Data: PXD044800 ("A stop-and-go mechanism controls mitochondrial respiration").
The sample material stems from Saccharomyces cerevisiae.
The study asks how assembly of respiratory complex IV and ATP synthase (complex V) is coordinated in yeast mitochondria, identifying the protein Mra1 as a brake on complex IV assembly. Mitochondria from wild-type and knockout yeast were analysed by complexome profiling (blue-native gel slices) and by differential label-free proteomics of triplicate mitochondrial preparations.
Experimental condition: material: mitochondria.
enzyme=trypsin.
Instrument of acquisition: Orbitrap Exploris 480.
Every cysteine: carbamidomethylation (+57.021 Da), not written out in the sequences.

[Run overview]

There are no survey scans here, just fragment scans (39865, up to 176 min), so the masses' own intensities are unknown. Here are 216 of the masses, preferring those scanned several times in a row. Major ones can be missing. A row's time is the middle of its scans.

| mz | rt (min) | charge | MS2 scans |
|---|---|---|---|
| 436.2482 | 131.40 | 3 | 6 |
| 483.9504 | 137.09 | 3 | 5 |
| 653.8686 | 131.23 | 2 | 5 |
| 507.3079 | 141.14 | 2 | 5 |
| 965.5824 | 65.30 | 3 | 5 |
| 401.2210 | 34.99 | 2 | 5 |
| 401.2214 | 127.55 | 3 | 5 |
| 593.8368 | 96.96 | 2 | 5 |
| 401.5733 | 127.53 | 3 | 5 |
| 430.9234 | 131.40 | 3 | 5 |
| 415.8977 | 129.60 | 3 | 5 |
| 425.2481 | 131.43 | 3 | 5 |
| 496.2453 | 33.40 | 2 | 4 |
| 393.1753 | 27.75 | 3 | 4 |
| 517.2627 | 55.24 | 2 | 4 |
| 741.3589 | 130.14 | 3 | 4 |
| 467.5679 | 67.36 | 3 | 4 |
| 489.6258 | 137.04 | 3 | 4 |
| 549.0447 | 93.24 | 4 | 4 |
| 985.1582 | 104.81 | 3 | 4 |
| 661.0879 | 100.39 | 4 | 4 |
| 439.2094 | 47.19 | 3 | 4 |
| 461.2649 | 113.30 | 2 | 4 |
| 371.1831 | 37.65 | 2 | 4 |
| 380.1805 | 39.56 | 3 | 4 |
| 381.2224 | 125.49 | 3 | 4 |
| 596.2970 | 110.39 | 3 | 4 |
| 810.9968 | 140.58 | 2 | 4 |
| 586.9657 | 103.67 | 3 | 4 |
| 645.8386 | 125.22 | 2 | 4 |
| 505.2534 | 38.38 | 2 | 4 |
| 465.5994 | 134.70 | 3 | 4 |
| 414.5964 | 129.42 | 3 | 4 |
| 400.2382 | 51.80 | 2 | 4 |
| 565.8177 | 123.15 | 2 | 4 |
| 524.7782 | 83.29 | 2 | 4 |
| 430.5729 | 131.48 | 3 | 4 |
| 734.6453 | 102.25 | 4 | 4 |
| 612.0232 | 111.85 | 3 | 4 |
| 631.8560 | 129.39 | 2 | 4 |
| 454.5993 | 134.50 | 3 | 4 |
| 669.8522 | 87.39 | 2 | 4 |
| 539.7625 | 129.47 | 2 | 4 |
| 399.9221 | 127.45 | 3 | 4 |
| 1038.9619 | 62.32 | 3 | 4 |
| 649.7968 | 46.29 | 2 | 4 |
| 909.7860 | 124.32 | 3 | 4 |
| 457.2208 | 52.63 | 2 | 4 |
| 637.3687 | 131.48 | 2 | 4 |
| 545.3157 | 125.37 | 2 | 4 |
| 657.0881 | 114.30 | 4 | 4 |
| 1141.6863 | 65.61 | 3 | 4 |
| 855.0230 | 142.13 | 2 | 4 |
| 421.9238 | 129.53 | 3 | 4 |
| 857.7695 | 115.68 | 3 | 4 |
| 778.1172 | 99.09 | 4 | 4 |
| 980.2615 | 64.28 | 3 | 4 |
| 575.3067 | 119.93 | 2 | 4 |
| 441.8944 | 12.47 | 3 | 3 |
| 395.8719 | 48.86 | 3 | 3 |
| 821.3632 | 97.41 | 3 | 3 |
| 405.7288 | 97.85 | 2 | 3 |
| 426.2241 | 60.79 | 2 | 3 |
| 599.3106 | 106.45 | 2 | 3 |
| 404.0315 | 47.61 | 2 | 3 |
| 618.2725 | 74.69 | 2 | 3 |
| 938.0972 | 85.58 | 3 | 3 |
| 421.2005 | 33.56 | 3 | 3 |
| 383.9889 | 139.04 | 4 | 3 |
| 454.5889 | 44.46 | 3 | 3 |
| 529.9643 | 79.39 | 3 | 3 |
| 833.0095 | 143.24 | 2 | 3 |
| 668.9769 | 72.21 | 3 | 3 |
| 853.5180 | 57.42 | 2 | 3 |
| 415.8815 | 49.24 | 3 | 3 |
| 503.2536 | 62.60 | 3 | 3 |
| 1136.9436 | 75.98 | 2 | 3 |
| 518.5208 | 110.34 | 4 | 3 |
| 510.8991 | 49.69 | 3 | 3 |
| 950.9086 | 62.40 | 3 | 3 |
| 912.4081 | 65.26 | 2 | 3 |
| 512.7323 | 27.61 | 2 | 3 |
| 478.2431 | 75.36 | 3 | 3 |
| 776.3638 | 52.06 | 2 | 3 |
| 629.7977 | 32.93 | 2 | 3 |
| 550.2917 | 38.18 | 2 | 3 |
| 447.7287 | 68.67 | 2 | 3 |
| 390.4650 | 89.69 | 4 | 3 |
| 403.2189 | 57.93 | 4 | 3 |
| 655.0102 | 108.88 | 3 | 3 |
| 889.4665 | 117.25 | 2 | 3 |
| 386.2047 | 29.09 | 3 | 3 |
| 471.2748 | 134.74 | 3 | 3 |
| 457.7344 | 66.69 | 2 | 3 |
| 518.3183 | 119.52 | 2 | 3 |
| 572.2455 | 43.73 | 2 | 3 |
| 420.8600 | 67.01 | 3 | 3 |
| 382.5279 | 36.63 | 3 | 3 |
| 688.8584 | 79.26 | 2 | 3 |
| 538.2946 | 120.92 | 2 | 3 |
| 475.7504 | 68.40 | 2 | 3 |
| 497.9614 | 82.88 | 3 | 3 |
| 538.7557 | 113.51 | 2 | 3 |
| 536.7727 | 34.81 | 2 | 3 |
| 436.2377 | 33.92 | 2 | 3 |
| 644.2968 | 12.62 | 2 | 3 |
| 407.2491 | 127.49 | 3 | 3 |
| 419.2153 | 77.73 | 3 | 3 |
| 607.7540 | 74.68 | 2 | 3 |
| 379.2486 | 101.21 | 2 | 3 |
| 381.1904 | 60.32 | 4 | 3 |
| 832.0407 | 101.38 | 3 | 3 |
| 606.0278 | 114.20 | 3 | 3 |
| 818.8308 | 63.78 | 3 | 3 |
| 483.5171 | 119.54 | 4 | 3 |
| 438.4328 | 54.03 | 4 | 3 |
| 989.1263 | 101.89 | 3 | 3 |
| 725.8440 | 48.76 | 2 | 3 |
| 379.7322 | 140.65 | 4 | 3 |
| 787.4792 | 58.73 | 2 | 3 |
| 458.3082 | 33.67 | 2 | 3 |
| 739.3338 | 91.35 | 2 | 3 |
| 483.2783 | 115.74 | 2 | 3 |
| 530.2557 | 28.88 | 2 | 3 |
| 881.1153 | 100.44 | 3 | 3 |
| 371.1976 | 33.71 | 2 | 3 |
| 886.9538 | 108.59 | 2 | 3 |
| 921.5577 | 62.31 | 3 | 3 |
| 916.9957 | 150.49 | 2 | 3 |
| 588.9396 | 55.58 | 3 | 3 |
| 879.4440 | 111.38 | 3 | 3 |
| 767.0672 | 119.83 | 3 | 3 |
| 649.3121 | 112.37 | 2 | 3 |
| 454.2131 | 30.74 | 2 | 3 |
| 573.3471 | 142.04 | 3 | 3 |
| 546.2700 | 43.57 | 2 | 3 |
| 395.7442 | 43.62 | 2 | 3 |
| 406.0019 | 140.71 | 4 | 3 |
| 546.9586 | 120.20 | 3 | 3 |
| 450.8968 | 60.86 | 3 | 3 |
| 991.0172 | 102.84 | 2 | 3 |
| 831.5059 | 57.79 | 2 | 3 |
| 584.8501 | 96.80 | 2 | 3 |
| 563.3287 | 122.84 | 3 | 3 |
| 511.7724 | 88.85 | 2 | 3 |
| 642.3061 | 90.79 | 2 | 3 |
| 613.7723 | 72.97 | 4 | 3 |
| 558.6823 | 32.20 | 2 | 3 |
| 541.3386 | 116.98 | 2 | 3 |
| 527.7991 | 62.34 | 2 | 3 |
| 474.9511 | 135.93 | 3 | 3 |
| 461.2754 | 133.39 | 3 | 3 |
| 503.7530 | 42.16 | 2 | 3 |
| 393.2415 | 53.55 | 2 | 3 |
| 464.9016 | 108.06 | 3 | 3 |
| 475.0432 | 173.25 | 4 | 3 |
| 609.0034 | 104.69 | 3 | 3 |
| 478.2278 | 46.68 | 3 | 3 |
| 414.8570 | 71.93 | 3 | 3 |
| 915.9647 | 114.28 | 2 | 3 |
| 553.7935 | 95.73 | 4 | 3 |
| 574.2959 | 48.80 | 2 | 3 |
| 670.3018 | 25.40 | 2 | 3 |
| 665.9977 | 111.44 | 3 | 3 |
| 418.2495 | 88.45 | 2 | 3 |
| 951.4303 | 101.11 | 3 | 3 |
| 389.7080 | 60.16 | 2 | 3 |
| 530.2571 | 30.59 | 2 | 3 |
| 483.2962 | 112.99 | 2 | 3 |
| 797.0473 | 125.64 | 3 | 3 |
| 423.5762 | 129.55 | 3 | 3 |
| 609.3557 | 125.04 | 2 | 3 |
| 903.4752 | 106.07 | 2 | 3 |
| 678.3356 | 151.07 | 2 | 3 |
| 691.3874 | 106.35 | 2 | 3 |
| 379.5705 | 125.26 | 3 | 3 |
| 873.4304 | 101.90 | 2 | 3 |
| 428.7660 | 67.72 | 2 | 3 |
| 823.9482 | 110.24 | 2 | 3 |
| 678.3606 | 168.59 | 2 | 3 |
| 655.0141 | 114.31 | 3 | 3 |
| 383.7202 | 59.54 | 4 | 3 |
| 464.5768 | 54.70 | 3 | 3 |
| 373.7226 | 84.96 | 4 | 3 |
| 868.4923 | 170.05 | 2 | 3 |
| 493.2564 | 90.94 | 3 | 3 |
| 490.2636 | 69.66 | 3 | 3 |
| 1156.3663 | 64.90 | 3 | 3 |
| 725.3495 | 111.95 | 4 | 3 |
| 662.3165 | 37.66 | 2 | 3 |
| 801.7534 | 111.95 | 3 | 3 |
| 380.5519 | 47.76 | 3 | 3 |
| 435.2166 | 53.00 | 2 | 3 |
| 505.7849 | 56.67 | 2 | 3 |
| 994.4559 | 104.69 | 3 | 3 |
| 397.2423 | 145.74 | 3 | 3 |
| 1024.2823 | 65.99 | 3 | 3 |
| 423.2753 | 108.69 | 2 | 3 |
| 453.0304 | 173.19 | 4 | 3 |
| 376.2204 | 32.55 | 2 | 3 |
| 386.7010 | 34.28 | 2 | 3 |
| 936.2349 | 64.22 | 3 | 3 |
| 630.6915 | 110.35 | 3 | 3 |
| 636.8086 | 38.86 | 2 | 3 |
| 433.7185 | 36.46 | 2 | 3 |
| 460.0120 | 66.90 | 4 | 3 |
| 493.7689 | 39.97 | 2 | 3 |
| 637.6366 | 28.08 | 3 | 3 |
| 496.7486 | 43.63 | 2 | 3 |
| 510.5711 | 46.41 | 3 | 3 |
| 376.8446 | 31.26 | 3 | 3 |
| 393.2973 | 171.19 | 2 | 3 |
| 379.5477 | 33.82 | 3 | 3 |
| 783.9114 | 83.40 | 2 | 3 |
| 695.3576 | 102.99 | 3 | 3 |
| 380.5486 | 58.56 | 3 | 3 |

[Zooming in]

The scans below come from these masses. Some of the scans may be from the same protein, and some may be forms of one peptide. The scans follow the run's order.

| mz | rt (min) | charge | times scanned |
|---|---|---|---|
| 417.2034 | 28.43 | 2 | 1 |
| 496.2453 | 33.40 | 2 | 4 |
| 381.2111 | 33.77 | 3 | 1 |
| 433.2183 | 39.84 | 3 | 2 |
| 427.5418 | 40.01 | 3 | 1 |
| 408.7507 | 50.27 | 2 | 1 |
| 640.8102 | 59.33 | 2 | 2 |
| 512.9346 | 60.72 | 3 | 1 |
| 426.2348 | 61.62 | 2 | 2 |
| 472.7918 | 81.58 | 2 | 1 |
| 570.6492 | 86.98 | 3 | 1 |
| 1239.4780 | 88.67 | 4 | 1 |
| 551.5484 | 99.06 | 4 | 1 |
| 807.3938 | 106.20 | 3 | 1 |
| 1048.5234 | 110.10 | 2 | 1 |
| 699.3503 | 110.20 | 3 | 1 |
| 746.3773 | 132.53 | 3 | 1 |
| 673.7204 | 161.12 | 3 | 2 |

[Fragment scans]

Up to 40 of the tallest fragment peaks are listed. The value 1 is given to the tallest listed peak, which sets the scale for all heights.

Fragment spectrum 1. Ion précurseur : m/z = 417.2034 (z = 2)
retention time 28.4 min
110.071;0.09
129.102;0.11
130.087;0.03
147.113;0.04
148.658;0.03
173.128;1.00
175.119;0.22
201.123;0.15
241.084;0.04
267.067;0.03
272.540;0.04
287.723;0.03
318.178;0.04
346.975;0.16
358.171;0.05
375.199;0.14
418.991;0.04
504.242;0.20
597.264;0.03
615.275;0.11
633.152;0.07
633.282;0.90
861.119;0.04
Peak annotations:
* 175.12 = y1 +R
* 375.20 = y3 +AE
* 504.24 = y4 +E
* 633.28 = y5 +E
* 201.12 = b2 +SI
* 358.17 = y3-NH3
* 615.28 = y5-H2O
* 173.13 = a2
Hits:
  SIEEAER	more likely than not

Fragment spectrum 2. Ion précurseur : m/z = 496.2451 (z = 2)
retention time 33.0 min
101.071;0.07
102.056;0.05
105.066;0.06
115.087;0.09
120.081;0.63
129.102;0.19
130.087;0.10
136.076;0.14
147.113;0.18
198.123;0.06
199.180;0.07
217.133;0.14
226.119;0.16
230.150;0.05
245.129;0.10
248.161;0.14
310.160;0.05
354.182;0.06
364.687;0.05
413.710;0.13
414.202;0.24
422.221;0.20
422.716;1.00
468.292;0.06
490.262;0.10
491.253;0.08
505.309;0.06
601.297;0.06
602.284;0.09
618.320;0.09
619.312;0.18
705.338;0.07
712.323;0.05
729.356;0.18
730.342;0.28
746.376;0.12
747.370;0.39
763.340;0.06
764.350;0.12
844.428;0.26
Peak annotations:
* 147.11 = y1 +K
* 248.16 = y2 +T
* 491.25 = y4 +NQ[Deamidated]
* 619.31 = y5 +Q
* 310.16 = y5²⁺
* 747.37 = y6 +Q
* 844.43 = y7 +P
* 422.72 = y7²⁺
* 245.13 = b2 +FP
* 129.10 = y1-H2O
* 130.09 = y1-NH3
* 230.15 = y2-H2O
* 601.30 = y5-H2O
* 602.28 = y5-NH3
* 729.36 = y6-H2O
* 730.34 = y6-NH3
* 413.71 = y7-H2O²⁺
* 414.20 = y7-NH3²⁺
* 217.13 = a2
* 226.12 = PQ internal
* 354.18 = PQQ internal
* 101.07 = imm(Q)
* 120.08 = imm(F)
Hits:
  FPQQNQ[Deamidated]TK	about even
  FPQQN[Deamidated]QTK	less likely
  FPQQ[Deamidated]NQTK	less likely
The site of the modification is ambiguous.

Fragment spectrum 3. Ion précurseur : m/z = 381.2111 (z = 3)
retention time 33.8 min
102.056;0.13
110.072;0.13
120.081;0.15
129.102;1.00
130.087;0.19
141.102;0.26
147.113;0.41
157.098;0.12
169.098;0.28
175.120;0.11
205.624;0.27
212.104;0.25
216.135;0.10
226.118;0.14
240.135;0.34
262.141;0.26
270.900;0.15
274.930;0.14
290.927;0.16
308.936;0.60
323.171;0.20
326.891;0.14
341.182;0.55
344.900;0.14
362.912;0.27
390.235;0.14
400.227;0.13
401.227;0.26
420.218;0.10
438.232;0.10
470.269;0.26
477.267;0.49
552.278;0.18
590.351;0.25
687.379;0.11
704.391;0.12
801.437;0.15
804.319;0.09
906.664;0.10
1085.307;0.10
Peak annotations:
* 147.11 = y1 +K
* 262.14 = y2 +D
* 390.24 = y3 +K
* 477.27 = y4 +S
* 590.35 = y5 +L
* 704.39 = y6 +N
* 401.23 = y7²⁺ +P
* 169.10 = b2 +PA
* 240.14 = b3 +A
* 341.18 = b4 +T
* 438.23 = b5 +P
* 552.28 = b6 +N
* 129.10 = y1-H2O
* 130.09 = y1-NH3
* 323.17 = b4-H2O
* 141.10 = a2
* 212.10 = PN internal
* 216.14 = SK internal
Hits:
  PAATPNLSKDK	almost certain

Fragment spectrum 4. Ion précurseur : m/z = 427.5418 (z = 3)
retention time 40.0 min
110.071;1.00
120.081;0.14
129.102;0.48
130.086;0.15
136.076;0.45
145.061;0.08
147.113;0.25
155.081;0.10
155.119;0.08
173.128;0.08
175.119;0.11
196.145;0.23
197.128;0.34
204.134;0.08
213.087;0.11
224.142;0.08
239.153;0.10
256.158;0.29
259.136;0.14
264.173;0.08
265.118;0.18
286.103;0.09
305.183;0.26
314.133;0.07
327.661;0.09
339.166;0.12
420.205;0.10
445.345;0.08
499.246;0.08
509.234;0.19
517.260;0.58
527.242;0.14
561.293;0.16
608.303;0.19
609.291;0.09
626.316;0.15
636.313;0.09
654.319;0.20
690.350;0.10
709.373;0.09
Peak annotations:
* 147.11 = y1 +K
* 204.13 = y2 +G
* 305.18 = y3 +T
* 420.21 = y4 +D
* 517.26 = y5 +P
* 259.14 = y5²⁺
* 654.32 = y6 +H
* 327.66 = y6²⁺
* 129.10 = y1-H2O
* 130.09 = y1-NH3
* 499.25 = y5-H2O
* 636.31 = y6-H2O
* 609.29 = b6-H2O
* 197.13 = a2
* 213.09 = PD internal
* 314.13 = PDT internal
* 110.07 = imm(H)
Hits:
  [Gln->pyro-Glu]-QLDSTVHPDTGK	almost certain

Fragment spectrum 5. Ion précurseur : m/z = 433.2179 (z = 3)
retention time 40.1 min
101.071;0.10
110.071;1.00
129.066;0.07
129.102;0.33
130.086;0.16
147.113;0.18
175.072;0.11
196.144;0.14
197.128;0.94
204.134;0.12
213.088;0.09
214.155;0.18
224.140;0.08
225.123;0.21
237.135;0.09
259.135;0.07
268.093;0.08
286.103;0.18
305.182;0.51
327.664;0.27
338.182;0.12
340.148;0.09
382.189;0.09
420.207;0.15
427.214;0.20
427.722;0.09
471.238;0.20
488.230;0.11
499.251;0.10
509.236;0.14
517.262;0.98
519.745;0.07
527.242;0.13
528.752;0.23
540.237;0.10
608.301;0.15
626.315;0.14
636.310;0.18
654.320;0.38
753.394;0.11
Compared with scan 4, the neutral mass is about 17.03 Da heavier. Recurring here: scan 4's y1, y2, y3, y4, y5, y5²⁺, y6 and y6²⁺.
Peak annotations:
* 147.11 = y1 +K
* 204.13 = y2 +G
* 305.18 = y3 +T
* 420.21 = y4 +D
* 517.26 = y5 +P
* 259.14 = y5²⁺
* 654.32 = y6 +H
* 327.66 = y6²⁺
* 753.39 = y7 +V
* 427.72 = y8²⁺ +T
* 471.24 = y9²⁺ +S
* 528.75 = y10²⁺ +D
* 129.10 = y1-H2O
* 130.09 = y1-NH3
* 499.25 = y5-H2O
* 636.31 = y6-H2O
* 519.75 = y10-H2O²⁺
* 224.14 = b2-H2O
* 225.12 = b2-NH3
* 340.15 = b3-NH3
* 527.24 = b5-H2O
* 626.32 = b6-H2O
* 382.19 = b7-H2O²⁺
* 488.23 = b9-H2O²⁺
* 101.07 = a1
* 214.16 = a2
* 427.21 = p-H2O³⁺
* 213.09 = PD internal
* 237.14 = VH internal
* 338.18 = TVH internal
* 110.07 = imm(H)
Hits:
  QLDSTVHPDTGK	almost certain

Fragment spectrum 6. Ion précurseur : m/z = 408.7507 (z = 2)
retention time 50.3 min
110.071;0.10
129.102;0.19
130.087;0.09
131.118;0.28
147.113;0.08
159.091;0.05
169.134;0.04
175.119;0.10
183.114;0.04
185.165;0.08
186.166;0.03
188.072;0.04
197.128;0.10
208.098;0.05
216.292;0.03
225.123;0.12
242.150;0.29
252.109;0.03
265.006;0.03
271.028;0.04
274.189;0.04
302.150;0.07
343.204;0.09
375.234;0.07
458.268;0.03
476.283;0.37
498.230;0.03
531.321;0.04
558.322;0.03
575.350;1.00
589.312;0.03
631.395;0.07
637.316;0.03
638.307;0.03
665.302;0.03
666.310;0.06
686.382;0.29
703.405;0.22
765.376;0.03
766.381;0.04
Peak annotations:
* 175.12 = y1 +R
* 274.19 = y2 +V
* 375.23 = y3 +T
* 476.28 = y4 +T
* 575.35 = y5 +V
* 703.41 = y6 +Q
* 242.15 = b2 +LQ
* 458.27 = y4-H2O
* 558.32 = y5-NH3
* 686.38 = y6-NH3
* 343.20 = y6-H2O²⁺
* 225.12 = b2-NH3
Hits:
  LQVTTVR	almost certain

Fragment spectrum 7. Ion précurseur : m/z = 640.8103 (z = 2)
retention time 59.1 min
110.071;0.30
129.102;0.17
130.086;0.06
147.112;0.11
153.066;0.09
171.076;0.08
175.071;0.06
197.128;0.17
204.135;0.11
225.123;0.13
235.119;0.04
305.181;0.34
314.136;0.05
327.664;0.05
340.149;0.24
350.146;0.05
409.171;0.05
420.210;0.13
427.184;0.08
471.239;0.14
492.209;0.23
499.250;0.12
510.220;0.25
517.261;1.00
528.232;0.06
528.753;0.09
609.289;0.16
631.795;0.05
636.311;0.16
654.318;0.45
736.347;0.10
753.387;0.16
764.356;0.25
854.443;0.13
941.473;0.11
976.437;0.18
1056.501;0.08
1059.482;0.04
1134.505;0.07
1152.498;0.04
Same neutral mass as scan 4, in a different charge state, but 19 min later. Shared peaks include scan 4's y1, y2, y3, y4, y5, y6 and y6²⁺.
Peak annotations:
* 147.11 = y1 +K
* 204.14 = y2 +G
* 305.18 = y3 +T
* 420.21 = y4 +D
* 517.26 = y5 +P
* 654.32 = y6 +H
* 327.66 = y6²⁺
* 753.39 = y7 +V
* 854.44 = y8 +T
* 941.47 = y9 +S
* 471.24 = y9²⁺
* 1056.50 = y10 +D
* 528.75 = y10²⁺
* 225.12 = b2 +[Gln->pyro-Glu]-QL
* 340.15 = b3 +D
* 427.18 = b4 +S
* 528.23 = b5 +T
* 764.36 = b7 +VH
* 976.44 = b9 +PD
* 1134.51 = b11 +TG
* 129.10 = y1-H2O
* 130.09 = y1-NH3
* 499.25 = y5-H2O
* 636.31 = y6-H2O
* 409.17 = b4-H2O
* 510.22 = b5-H2O
* 609.29 = b6-H2O
* 1059.48 = b10-H2O
* 197.13 = a2
* 631.80 = p-H2O²⁺
* 235.12 = HP internal
* 314.14 = PDT internal
* 350.15 = HPD internal
* 110.07 = imm(H)
Hits:
  [Gln->pyro-Glu]-QLDSTVHPDTGK	almost certain

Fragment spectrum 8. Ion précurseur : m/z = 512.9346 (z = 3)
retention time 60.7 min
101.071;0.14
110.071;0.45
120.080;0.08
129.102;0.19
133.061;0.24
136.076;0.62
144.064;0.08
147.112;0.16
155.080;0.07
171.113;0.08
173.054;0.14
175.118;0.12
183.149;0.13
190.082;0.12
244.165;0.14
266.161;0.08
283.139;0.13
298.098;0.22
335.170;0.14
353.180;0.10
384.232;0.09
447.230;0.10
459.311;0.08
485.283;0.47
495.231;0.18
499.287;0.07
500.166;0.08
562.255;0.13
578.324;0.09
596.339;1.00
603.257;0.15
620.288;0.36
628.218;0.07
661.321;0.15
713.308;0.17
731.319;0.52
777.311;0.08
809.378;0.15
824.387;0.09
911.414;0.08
Peak annotations:
* 147.11 = y1 +K
* 244.17 = y2 +P
* 499.29 = y5 +GPT
* 596.34 = y6 +P
* 603.26 = b6
* 731.32 = b7 +Q
* 129.10 = y1-H2O
* 578.32 = y6-H2O
* 713.31 = b7-H2O
* 171.11 = a2
* 353.18 = PGPT internal
* 101.07 = imm(Q)
Hits:
  TPTSTDQPLPGPTPK	highly likely

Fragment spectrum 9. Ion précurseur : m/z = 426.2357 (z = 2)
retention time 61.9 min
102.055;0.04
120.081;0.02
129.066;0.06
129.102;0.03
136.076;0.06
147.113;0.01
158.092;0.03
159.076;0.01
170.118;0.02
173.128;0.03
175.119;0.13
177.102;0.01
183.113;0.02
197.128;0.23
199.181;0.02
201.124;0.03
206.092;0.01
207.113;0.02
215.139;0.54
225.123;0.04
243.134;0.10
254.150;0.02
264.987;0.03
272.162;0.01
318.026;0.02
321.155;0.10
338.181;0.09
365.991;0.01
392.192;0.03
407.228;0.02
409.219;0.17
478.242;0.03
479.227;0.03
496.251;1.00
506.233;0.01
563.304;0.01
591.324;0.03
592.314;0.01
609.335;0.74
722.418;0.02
Peak annotations:
* 175.12 = y1 +R
* 338.18 = y2 +Y
* 409.22 = y3 +A
* 496.25 = y4 +S
* 609.34 = y5 +I
* 722.42 = y6 +I
* 243.13 = b2 +EI
* 158.09 = y1-NH3
* 321.16 = y2-NH3
* 392.19 = y3-NH3
* 478.24 = y4-H2O
* 479.23 = y4-NH3
* 591.32 = y5-H2O
* 592.31 = y5-NH3
* 225.12 = b2-H2O
* 102.06 = a1
* 215.14 = a2
* 159.08 = SA internal
* 173.13 = IS-CO internal
* 183.11 = IS-H2O internal
* 201.12 = IS internal
* 254.15 = ISA-H2O internal
* 272.16 = ISA internal
* 136.08 = imm(Y)
Hits:
  EIISAYR	almost certain

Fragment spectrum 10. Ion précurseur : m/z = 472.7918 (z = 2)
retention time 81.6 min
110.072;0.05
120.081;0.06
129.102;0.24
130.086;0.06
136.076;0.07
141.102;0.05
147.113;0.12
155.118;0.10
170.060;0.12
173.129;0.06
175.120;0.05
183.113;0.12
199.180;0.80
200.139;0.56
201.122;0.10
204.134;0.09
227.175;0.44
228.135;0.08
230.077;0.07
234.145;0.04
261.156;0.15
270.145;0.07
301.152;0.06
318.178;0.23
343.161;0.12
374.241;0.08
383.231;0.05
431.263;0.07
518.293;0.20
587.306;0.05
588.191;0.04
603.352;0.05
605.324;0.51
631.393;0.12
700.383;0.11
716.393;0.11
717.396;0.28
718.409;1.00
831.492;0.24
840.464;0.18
Peak annotations:
* 147.11 = y1 +K
* 204.13 = y2 +G
* 318.18 = y3 +N
* 431.26 = y4 +L
* 518.29 = y5 +S
* 605.32 = y6 +S
* 718.41 = y7 +L
* 831.49 = y8 +L
* 227.18 = b2 +IL
* 129.10 = y1-H2O
* 130.09 = y1-NH3
* 301.15 = y3-NH3
* 199.18 = a2
* 173.13 = LS-CO internal
* 183.11 = LS-H2O internal
* 200.14 = LN-CO internal
* 201.12 = LS internal
* 228.14 = LN internal
Hits:
  ILLSSLNGK	almost certain

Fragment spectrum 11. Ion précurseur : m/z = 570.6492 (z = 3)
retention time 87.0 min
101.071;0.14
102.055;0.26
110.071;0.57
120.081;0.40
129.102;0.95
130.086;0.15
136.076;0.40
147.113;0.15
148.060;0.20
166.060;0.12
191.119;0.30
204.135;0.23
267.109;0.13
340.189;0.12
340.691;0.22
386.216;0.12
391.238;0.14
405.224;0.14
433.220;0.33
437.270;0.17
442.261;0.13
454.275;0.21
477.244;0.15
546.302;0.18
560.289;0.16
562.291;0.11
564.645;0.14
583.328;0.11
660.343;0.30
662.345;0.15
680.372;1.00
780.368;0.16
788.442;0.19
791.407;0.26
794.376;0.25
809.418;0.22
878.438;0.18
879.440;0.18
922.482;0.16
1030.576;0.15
Peak annotations:
* 147.11 = y1 +K
* 204.14 = y2 +G
* 454.28 = y4 +LH
* 583.33 = y5 +E
* 680.37 = y6 +P
* 340.69 = y6²⁺
* 809.42 = y7 +E
* 922.48 = y8 +L
* 433.22 = b4
* 546.30 = b5 +L
* 660.34 = b6 +N
* 788.44 = b7 +K
* 1030.58 = b9 +LE
* 129.10 = y1-H2O
* 130.09 = y1-NH3
* 791.41 = y7-H2O
* 386.22 = b7-NH3²⁺
* 442.26 = b8-H2O²⁺
* 405.22 = a4
* 564.65 = p-H2O³⁺
* 340.19 = LEP internal
* 477.24 = PELH internal
* 101.07 = imm(Q)
* 102.06 = imm(E)
* 110.07 = imm(H)
Hits:
  [Gln->pyro-Glu]-QAIHLNKLEPELHGK	almost certain

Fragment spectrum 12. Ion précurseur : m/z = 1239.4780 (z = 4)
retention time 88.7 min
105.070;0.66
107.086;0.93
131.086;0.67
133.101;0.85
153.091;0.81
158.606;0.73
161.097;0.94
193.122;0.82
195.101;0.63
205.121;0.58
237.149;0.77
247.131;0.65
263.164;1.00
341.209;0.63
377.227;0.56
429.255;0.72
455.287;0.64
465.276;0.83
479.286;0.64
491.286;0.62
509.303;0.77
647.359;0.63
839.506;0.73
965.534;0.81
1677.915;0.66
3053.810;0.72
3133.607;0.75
Peak annotations: no assignments
Hits: unassigned

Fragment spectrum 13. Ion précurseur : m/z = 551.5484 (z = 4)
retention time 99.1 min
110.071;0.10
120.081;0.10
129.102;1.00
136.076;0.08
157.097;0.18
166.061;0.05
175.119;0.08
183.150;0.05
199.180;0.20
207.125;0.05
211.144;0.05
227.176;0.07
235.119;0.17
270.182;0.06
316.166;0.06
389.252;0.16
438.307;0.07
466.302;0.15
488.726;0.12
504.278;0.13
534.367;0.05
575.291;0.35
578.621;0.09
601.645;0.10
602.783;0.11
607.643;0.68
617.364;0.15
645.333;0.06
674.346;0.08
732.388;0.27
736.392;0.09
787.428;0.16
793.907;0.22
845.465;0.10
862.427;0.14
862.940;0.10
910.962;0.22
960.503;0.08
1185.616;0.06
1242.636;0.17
Peak annotations:
* 175.12 = y1 +R
* 389.25 = y3 +TI
* 504.28 = y4 +D
* 617.36 = y5 +L
* 732.39 = y6 +D
* 845.47 = y7 +I
* 960.50 = y8 +D
* 1185.62 = y10 +PQ
* 1242.64 = y11 +G
* 862.43 = y15²⁺
* 575.29 = y15³⁺
* 910.96 = y16²⁺ +P
* 607.64 = y16³⁺
* 645.33 = y17³⁺ +L
* 157.10 = b2 +GV
* 270.18 = b3 +I
* 736.39 = b14²⁺
* 793.91 = b15²⁺ +D
* 129.10 = a2
* 183.15 = LP-CO internal
* 199.18 = IL-CO internal
* 207.13 = PH-CO internal
* 211.14 = LP internal
* 227.18 = IL internal
* 235.12 = PH internal
* 110.07 = imm(H)
Hits:
  GVILPHDTKGPQDIDLDTIR	almost certain

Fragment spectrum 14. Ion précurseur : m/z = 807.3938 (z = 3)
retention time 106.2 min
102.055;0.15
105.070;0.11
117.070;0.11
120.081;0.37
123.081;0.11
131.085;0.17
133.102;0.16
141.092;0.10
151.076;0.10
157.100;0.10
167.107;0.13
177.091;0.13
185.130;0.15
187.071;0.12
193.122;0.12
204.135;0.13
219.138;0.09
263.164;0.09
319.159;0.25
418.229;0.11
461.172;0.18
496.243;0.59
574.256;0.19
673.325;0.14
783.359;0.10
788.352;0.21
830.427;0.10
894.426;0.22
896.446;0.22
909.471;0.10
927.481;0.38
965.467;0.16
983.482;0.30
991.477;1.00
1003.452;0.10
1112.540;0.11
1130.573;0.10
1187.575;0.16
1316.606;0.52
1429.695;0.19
Peak annotations:
* 204.14 = y2 +GK
* 319.16 = y3 +N[Deamidated]
* 418.23 = y4 +V
* 894.43 = y8
* 991.48 = y9 +P
* 496.24 = y9²⁺
* 185.13 = b2 +IA
* 783.36 = b8
* 896.45 = b9 +L
* 983.48 = b10 +S
* 1187.58 = b12 +FG
* 1316.61 = b13 +E
* 1429.70 = b14 +L
* 830.43 = y8-CH4SO
* 927.48 = y9-CH4SO
* 965.47 = b10-H2O
* 1112.54 = b11-H2O
* 187.07 = GE internal
* 461.17 = PSEM[Oxidation] internal
* 574.26 = PSEM[Oxidation]I internal
* 673.33 = PSEM[Oxidation]IV internal
* 102.06 = imm(E)
* 120.08 = imm(F)
Hits:
  IATGTHSDLSFGELPSEM[Oxidation]IVN[Deamidated]GK	almost certain

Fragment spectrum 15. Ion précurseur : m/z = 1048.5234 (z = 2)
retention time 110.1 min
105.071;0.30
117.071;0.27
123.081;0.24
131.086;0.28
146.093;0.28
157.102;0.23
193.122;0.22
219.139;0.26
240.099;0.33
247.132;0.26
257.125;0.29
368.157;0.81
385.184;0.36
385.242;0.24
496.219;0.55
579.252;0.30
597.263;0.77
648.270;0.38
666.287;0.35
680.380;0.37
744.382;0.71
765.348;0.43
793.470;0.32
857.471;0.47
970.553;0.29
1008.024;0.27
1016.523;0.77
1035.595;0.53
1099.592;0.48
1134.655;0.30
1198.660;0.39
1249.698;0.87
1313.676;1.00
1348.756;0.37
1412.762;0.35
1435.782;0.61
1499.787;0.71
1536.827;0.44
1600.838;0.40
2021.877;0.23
Peak annotations:
* 744.38 = y6
* 857.47 = y7 +L
* 970.55 = y8 +L
* 1099.59 = y9 +E
* 1198.66 = y10 +V
* 1313.68 = y11 +D
* 1412.76 = y12 +V
* 1499.79 = y13 +S
* 1600.84 = y14 +T
* 240.10 = b2 +[Gln->pyro-Glu]-QQ
* 368.16 = b3 +Q
* 496.22 = b4 +Q
* 597.26 = b5 +T
* 680.38 = y6-CH4SO
* 793.47 = y7-CH4SO
* 1035.60 = y9-CH4SO
* 1249.70 = y11-CH4SO
* 1348.76 = y12-CH4SO
* 579.25 = b5-H2O
* 666.29 = b6-H2O
* 765.35 = b7-H2O
* 1016.52 = p-CH4SO²⁺
* 257.13 = QQ internal
* 385.18 = QQQ internal
Hits:
  [Gln->pyro-Glu]-QQQQTSVDVELLHTM[Oxidation]LAR	almost certain

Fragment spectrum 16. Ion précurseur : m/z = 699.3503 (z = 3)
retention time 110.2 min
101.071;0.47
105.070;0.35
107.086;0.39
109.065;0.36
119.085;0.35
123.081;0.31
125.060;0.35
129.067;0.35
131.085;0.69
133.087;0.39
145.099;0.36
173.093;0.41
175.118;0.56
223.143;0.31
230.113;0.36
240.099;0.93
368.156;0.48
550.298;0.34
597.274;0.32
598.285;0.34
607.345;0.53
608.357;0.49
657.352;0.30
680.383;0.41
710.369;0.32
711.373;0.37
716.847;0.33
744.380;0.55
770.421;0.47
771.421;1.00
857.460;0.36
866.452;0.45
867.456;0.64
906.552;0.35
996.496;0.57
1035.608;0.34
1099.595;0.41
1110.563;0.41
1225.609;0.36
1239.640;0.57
Same neutral mass as scan 15, in a different charge state and at about the same time. Recurring here: scan 15's b2, b3, b5, y6, y7 and y9.
Peak annotations:
* 175.12 = y1 +R
* 744.38 = y6
* 857.46 = y7 +L
* 1099.60 = y9 +EL
* 550.30 = y9²⁺
* 657.35 = y11²⁺ +DV
* 240.10 = b2 +[Gln->pyro-Glu]-QQ
* 368.16 = b3 +Q
* 597.27 = b5 +QT
* 680.38 = y6-CH4SO
* 906.55 = y8-CH4SO
* 101.07 = imm(Q)
Hits:
  [Gln->pyro-Glu]-QQQQTSVDVELLHTM[Oxidation]LAR	highly likely

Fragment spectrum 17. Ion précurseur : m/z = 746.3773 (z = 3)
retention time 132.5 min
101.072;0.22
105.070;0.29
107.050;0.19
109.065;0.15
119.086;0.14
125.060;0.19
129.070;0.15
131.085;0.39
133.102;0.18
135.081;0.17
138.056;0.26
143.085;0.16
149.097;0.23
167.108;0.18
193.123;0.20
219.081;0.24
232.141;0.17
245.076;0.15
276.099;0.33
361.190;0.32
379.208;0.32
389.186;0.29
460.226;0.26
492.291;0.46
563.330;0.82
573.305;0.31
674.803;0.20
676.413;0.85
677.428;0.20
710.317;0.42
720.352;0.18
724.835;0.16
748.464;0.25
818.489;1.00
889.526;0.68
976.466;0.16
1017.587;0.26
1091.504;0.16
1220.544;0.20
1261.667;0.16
Peak annotations:
* 232.14 = y2 +GR
* 379.21 = y3 +F
* 492.29 = y4 +L
* 563.33 = y5 +A
* 676.41 = y6 +L
* 818.49 = y8 +AA
* 889.53 = y9 +A
* 1017.59 = y10 +Q
* 1261.67 = y12 +DE
* 219.08 = b2 +AM[Oxidation]
* 276.10 = b3 +G
* 389.19 = b4 +I
* 460.23 = b5 +A
* 573.31 = b6 +L
* 720.35 = b7 +M[Oxidation]
* 976.47 = b9 +QQ
* 1091.50 = b10 +D
* 1220.54 = b11 +E
* 361.19 = a4
* 245.08 = DE internal
* 101.07 = imm(Q)
Hits:
  AM[Oxidation]GIALM[Oxidation]QQDEQAAALALFGR	highly likely

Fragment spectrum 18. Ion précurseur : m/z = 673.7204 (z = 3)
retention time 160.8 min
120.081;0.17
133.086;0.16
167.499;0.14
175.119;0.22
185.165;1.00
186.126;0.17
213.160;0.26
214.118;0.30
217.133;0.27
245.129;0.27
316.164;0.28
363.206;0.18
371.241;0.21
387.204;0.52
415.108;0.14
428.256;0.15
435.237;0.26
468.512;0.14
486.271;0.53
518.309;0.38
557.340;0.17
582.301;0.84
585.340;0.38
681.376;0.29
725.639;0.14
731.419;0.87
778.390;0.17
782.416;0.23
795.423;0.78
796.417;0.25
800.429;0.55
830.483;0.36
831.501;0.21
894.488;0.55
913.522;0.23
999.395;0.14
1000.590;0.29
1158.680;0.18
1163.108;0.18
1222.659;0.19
Peak annotations:
* 175.12 = y1 +R
* 435.24 = y3 +LM[Oxidation]
* 582.30 = y4 +F
* 681.38 = y5 +V
* 795.42 = y6 +N
* 894.49 = y7 +V
* 1222.66 = y11
* 213.16 = b2 +LV
* 371.24 = y3-CH4SO
* 518.31 = y4-CH4SO
* 731.42 = y6-CH4SO
* 778.39 = y6-NH3
* 1000.59 = y9-CH4SO
* 185.17 = a2
* 316.16 = PFA internal
* 387.20 = PFAA internal
* 486.27 = PFAAV internal
* 585.34 = PFAAVV internal
* 120.08 = imm(F)
Hits:
  LVPFAAVVSAGIVNVFLM[Oxidation]R	highly likely

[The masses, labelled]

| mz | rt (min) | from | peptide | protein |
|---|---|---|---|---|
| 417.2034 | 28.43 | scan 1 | SIEEAER (uncertain) | PHO88, if the peptide is right |
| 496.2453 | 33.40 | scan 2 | FPQQNQ[Deamidated]TK (site uncertain) | COX12 |
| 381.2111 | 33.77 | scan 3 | PAATPNLSKDK | MRH1 |
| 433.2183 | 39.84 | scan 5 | QLDSTVHPDTGK | FSF1 |
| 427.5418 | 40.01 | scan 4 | [Gln->pyro-Glu]-QLDSTVHPDTGK | FSF1 |
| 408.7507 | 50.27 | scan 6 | LQVTTVR | PHO88 |
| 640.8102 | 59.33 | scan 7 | [Gln->pyro-Glu]-QLDSTVHPDTGK | FSF1 |
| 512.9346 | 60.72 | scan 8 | TPTSTDQPLPGPTPK | MGR1 |
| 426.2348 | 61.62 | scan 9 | EIISAYR | FSF1 |
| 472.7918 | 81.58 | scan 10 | ILLSSLNGK | PET122 |
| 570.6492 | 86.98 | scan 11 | [Gln->pyro-Glu]-QAIHLNKLEPELHGK | FSF1 |
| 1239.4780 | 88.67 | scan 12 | no label | - |
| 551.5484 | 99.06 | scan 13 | GVILPHDTKGPQDIDLDTIR | MGR1 |
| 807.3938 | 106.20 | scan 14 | IATGTHSDLSFGELPSEM[Oxidation]IVN[Deamidated]GK | MGR1 |
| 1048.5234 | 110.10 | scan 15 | [Gln->pyro-Glu]-QQQQTSVDVELLHTM[Oxidation]LAR | PET122 |
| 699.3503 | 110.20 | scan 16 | [Gln->pyro-Glu]-QQQQTSVDVELLHTM[Oxidation]LAR | PET122 |
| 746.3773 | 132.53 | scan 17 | AM[Oxidation]GIALM[Oxidation]QQDEQAAALALFGR | PET122 |
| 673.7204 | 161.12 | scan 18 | LVPFAAVVSAGIVNVFLM[Oxidation]R | FSF1 |

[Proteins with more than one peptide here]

- Scans 4, 5, 7, 9, 11 and 18: 4 peptides of Sideroflexin FSF1 (FSF1, Q12029). These scans cover residues 49-55, 72-83, 184-202 and 296-310 of its 327 residues.
- Scans 8, 13 and 14: 3 peptides of Mitochondrial inner membrane i-AAA protease supercomplex subunit MGR1 (MGR1, P25573). These scans cover residues 87-109, 346-365 and 395-409 of its 417 residues.
- Scans 10, 15, 16 and 17: 3 peptides of Protein PET122, mitochondrial (PET122, P10355). These scans cover residues 17-25, 35-52 and 174-194 of its 254 residues.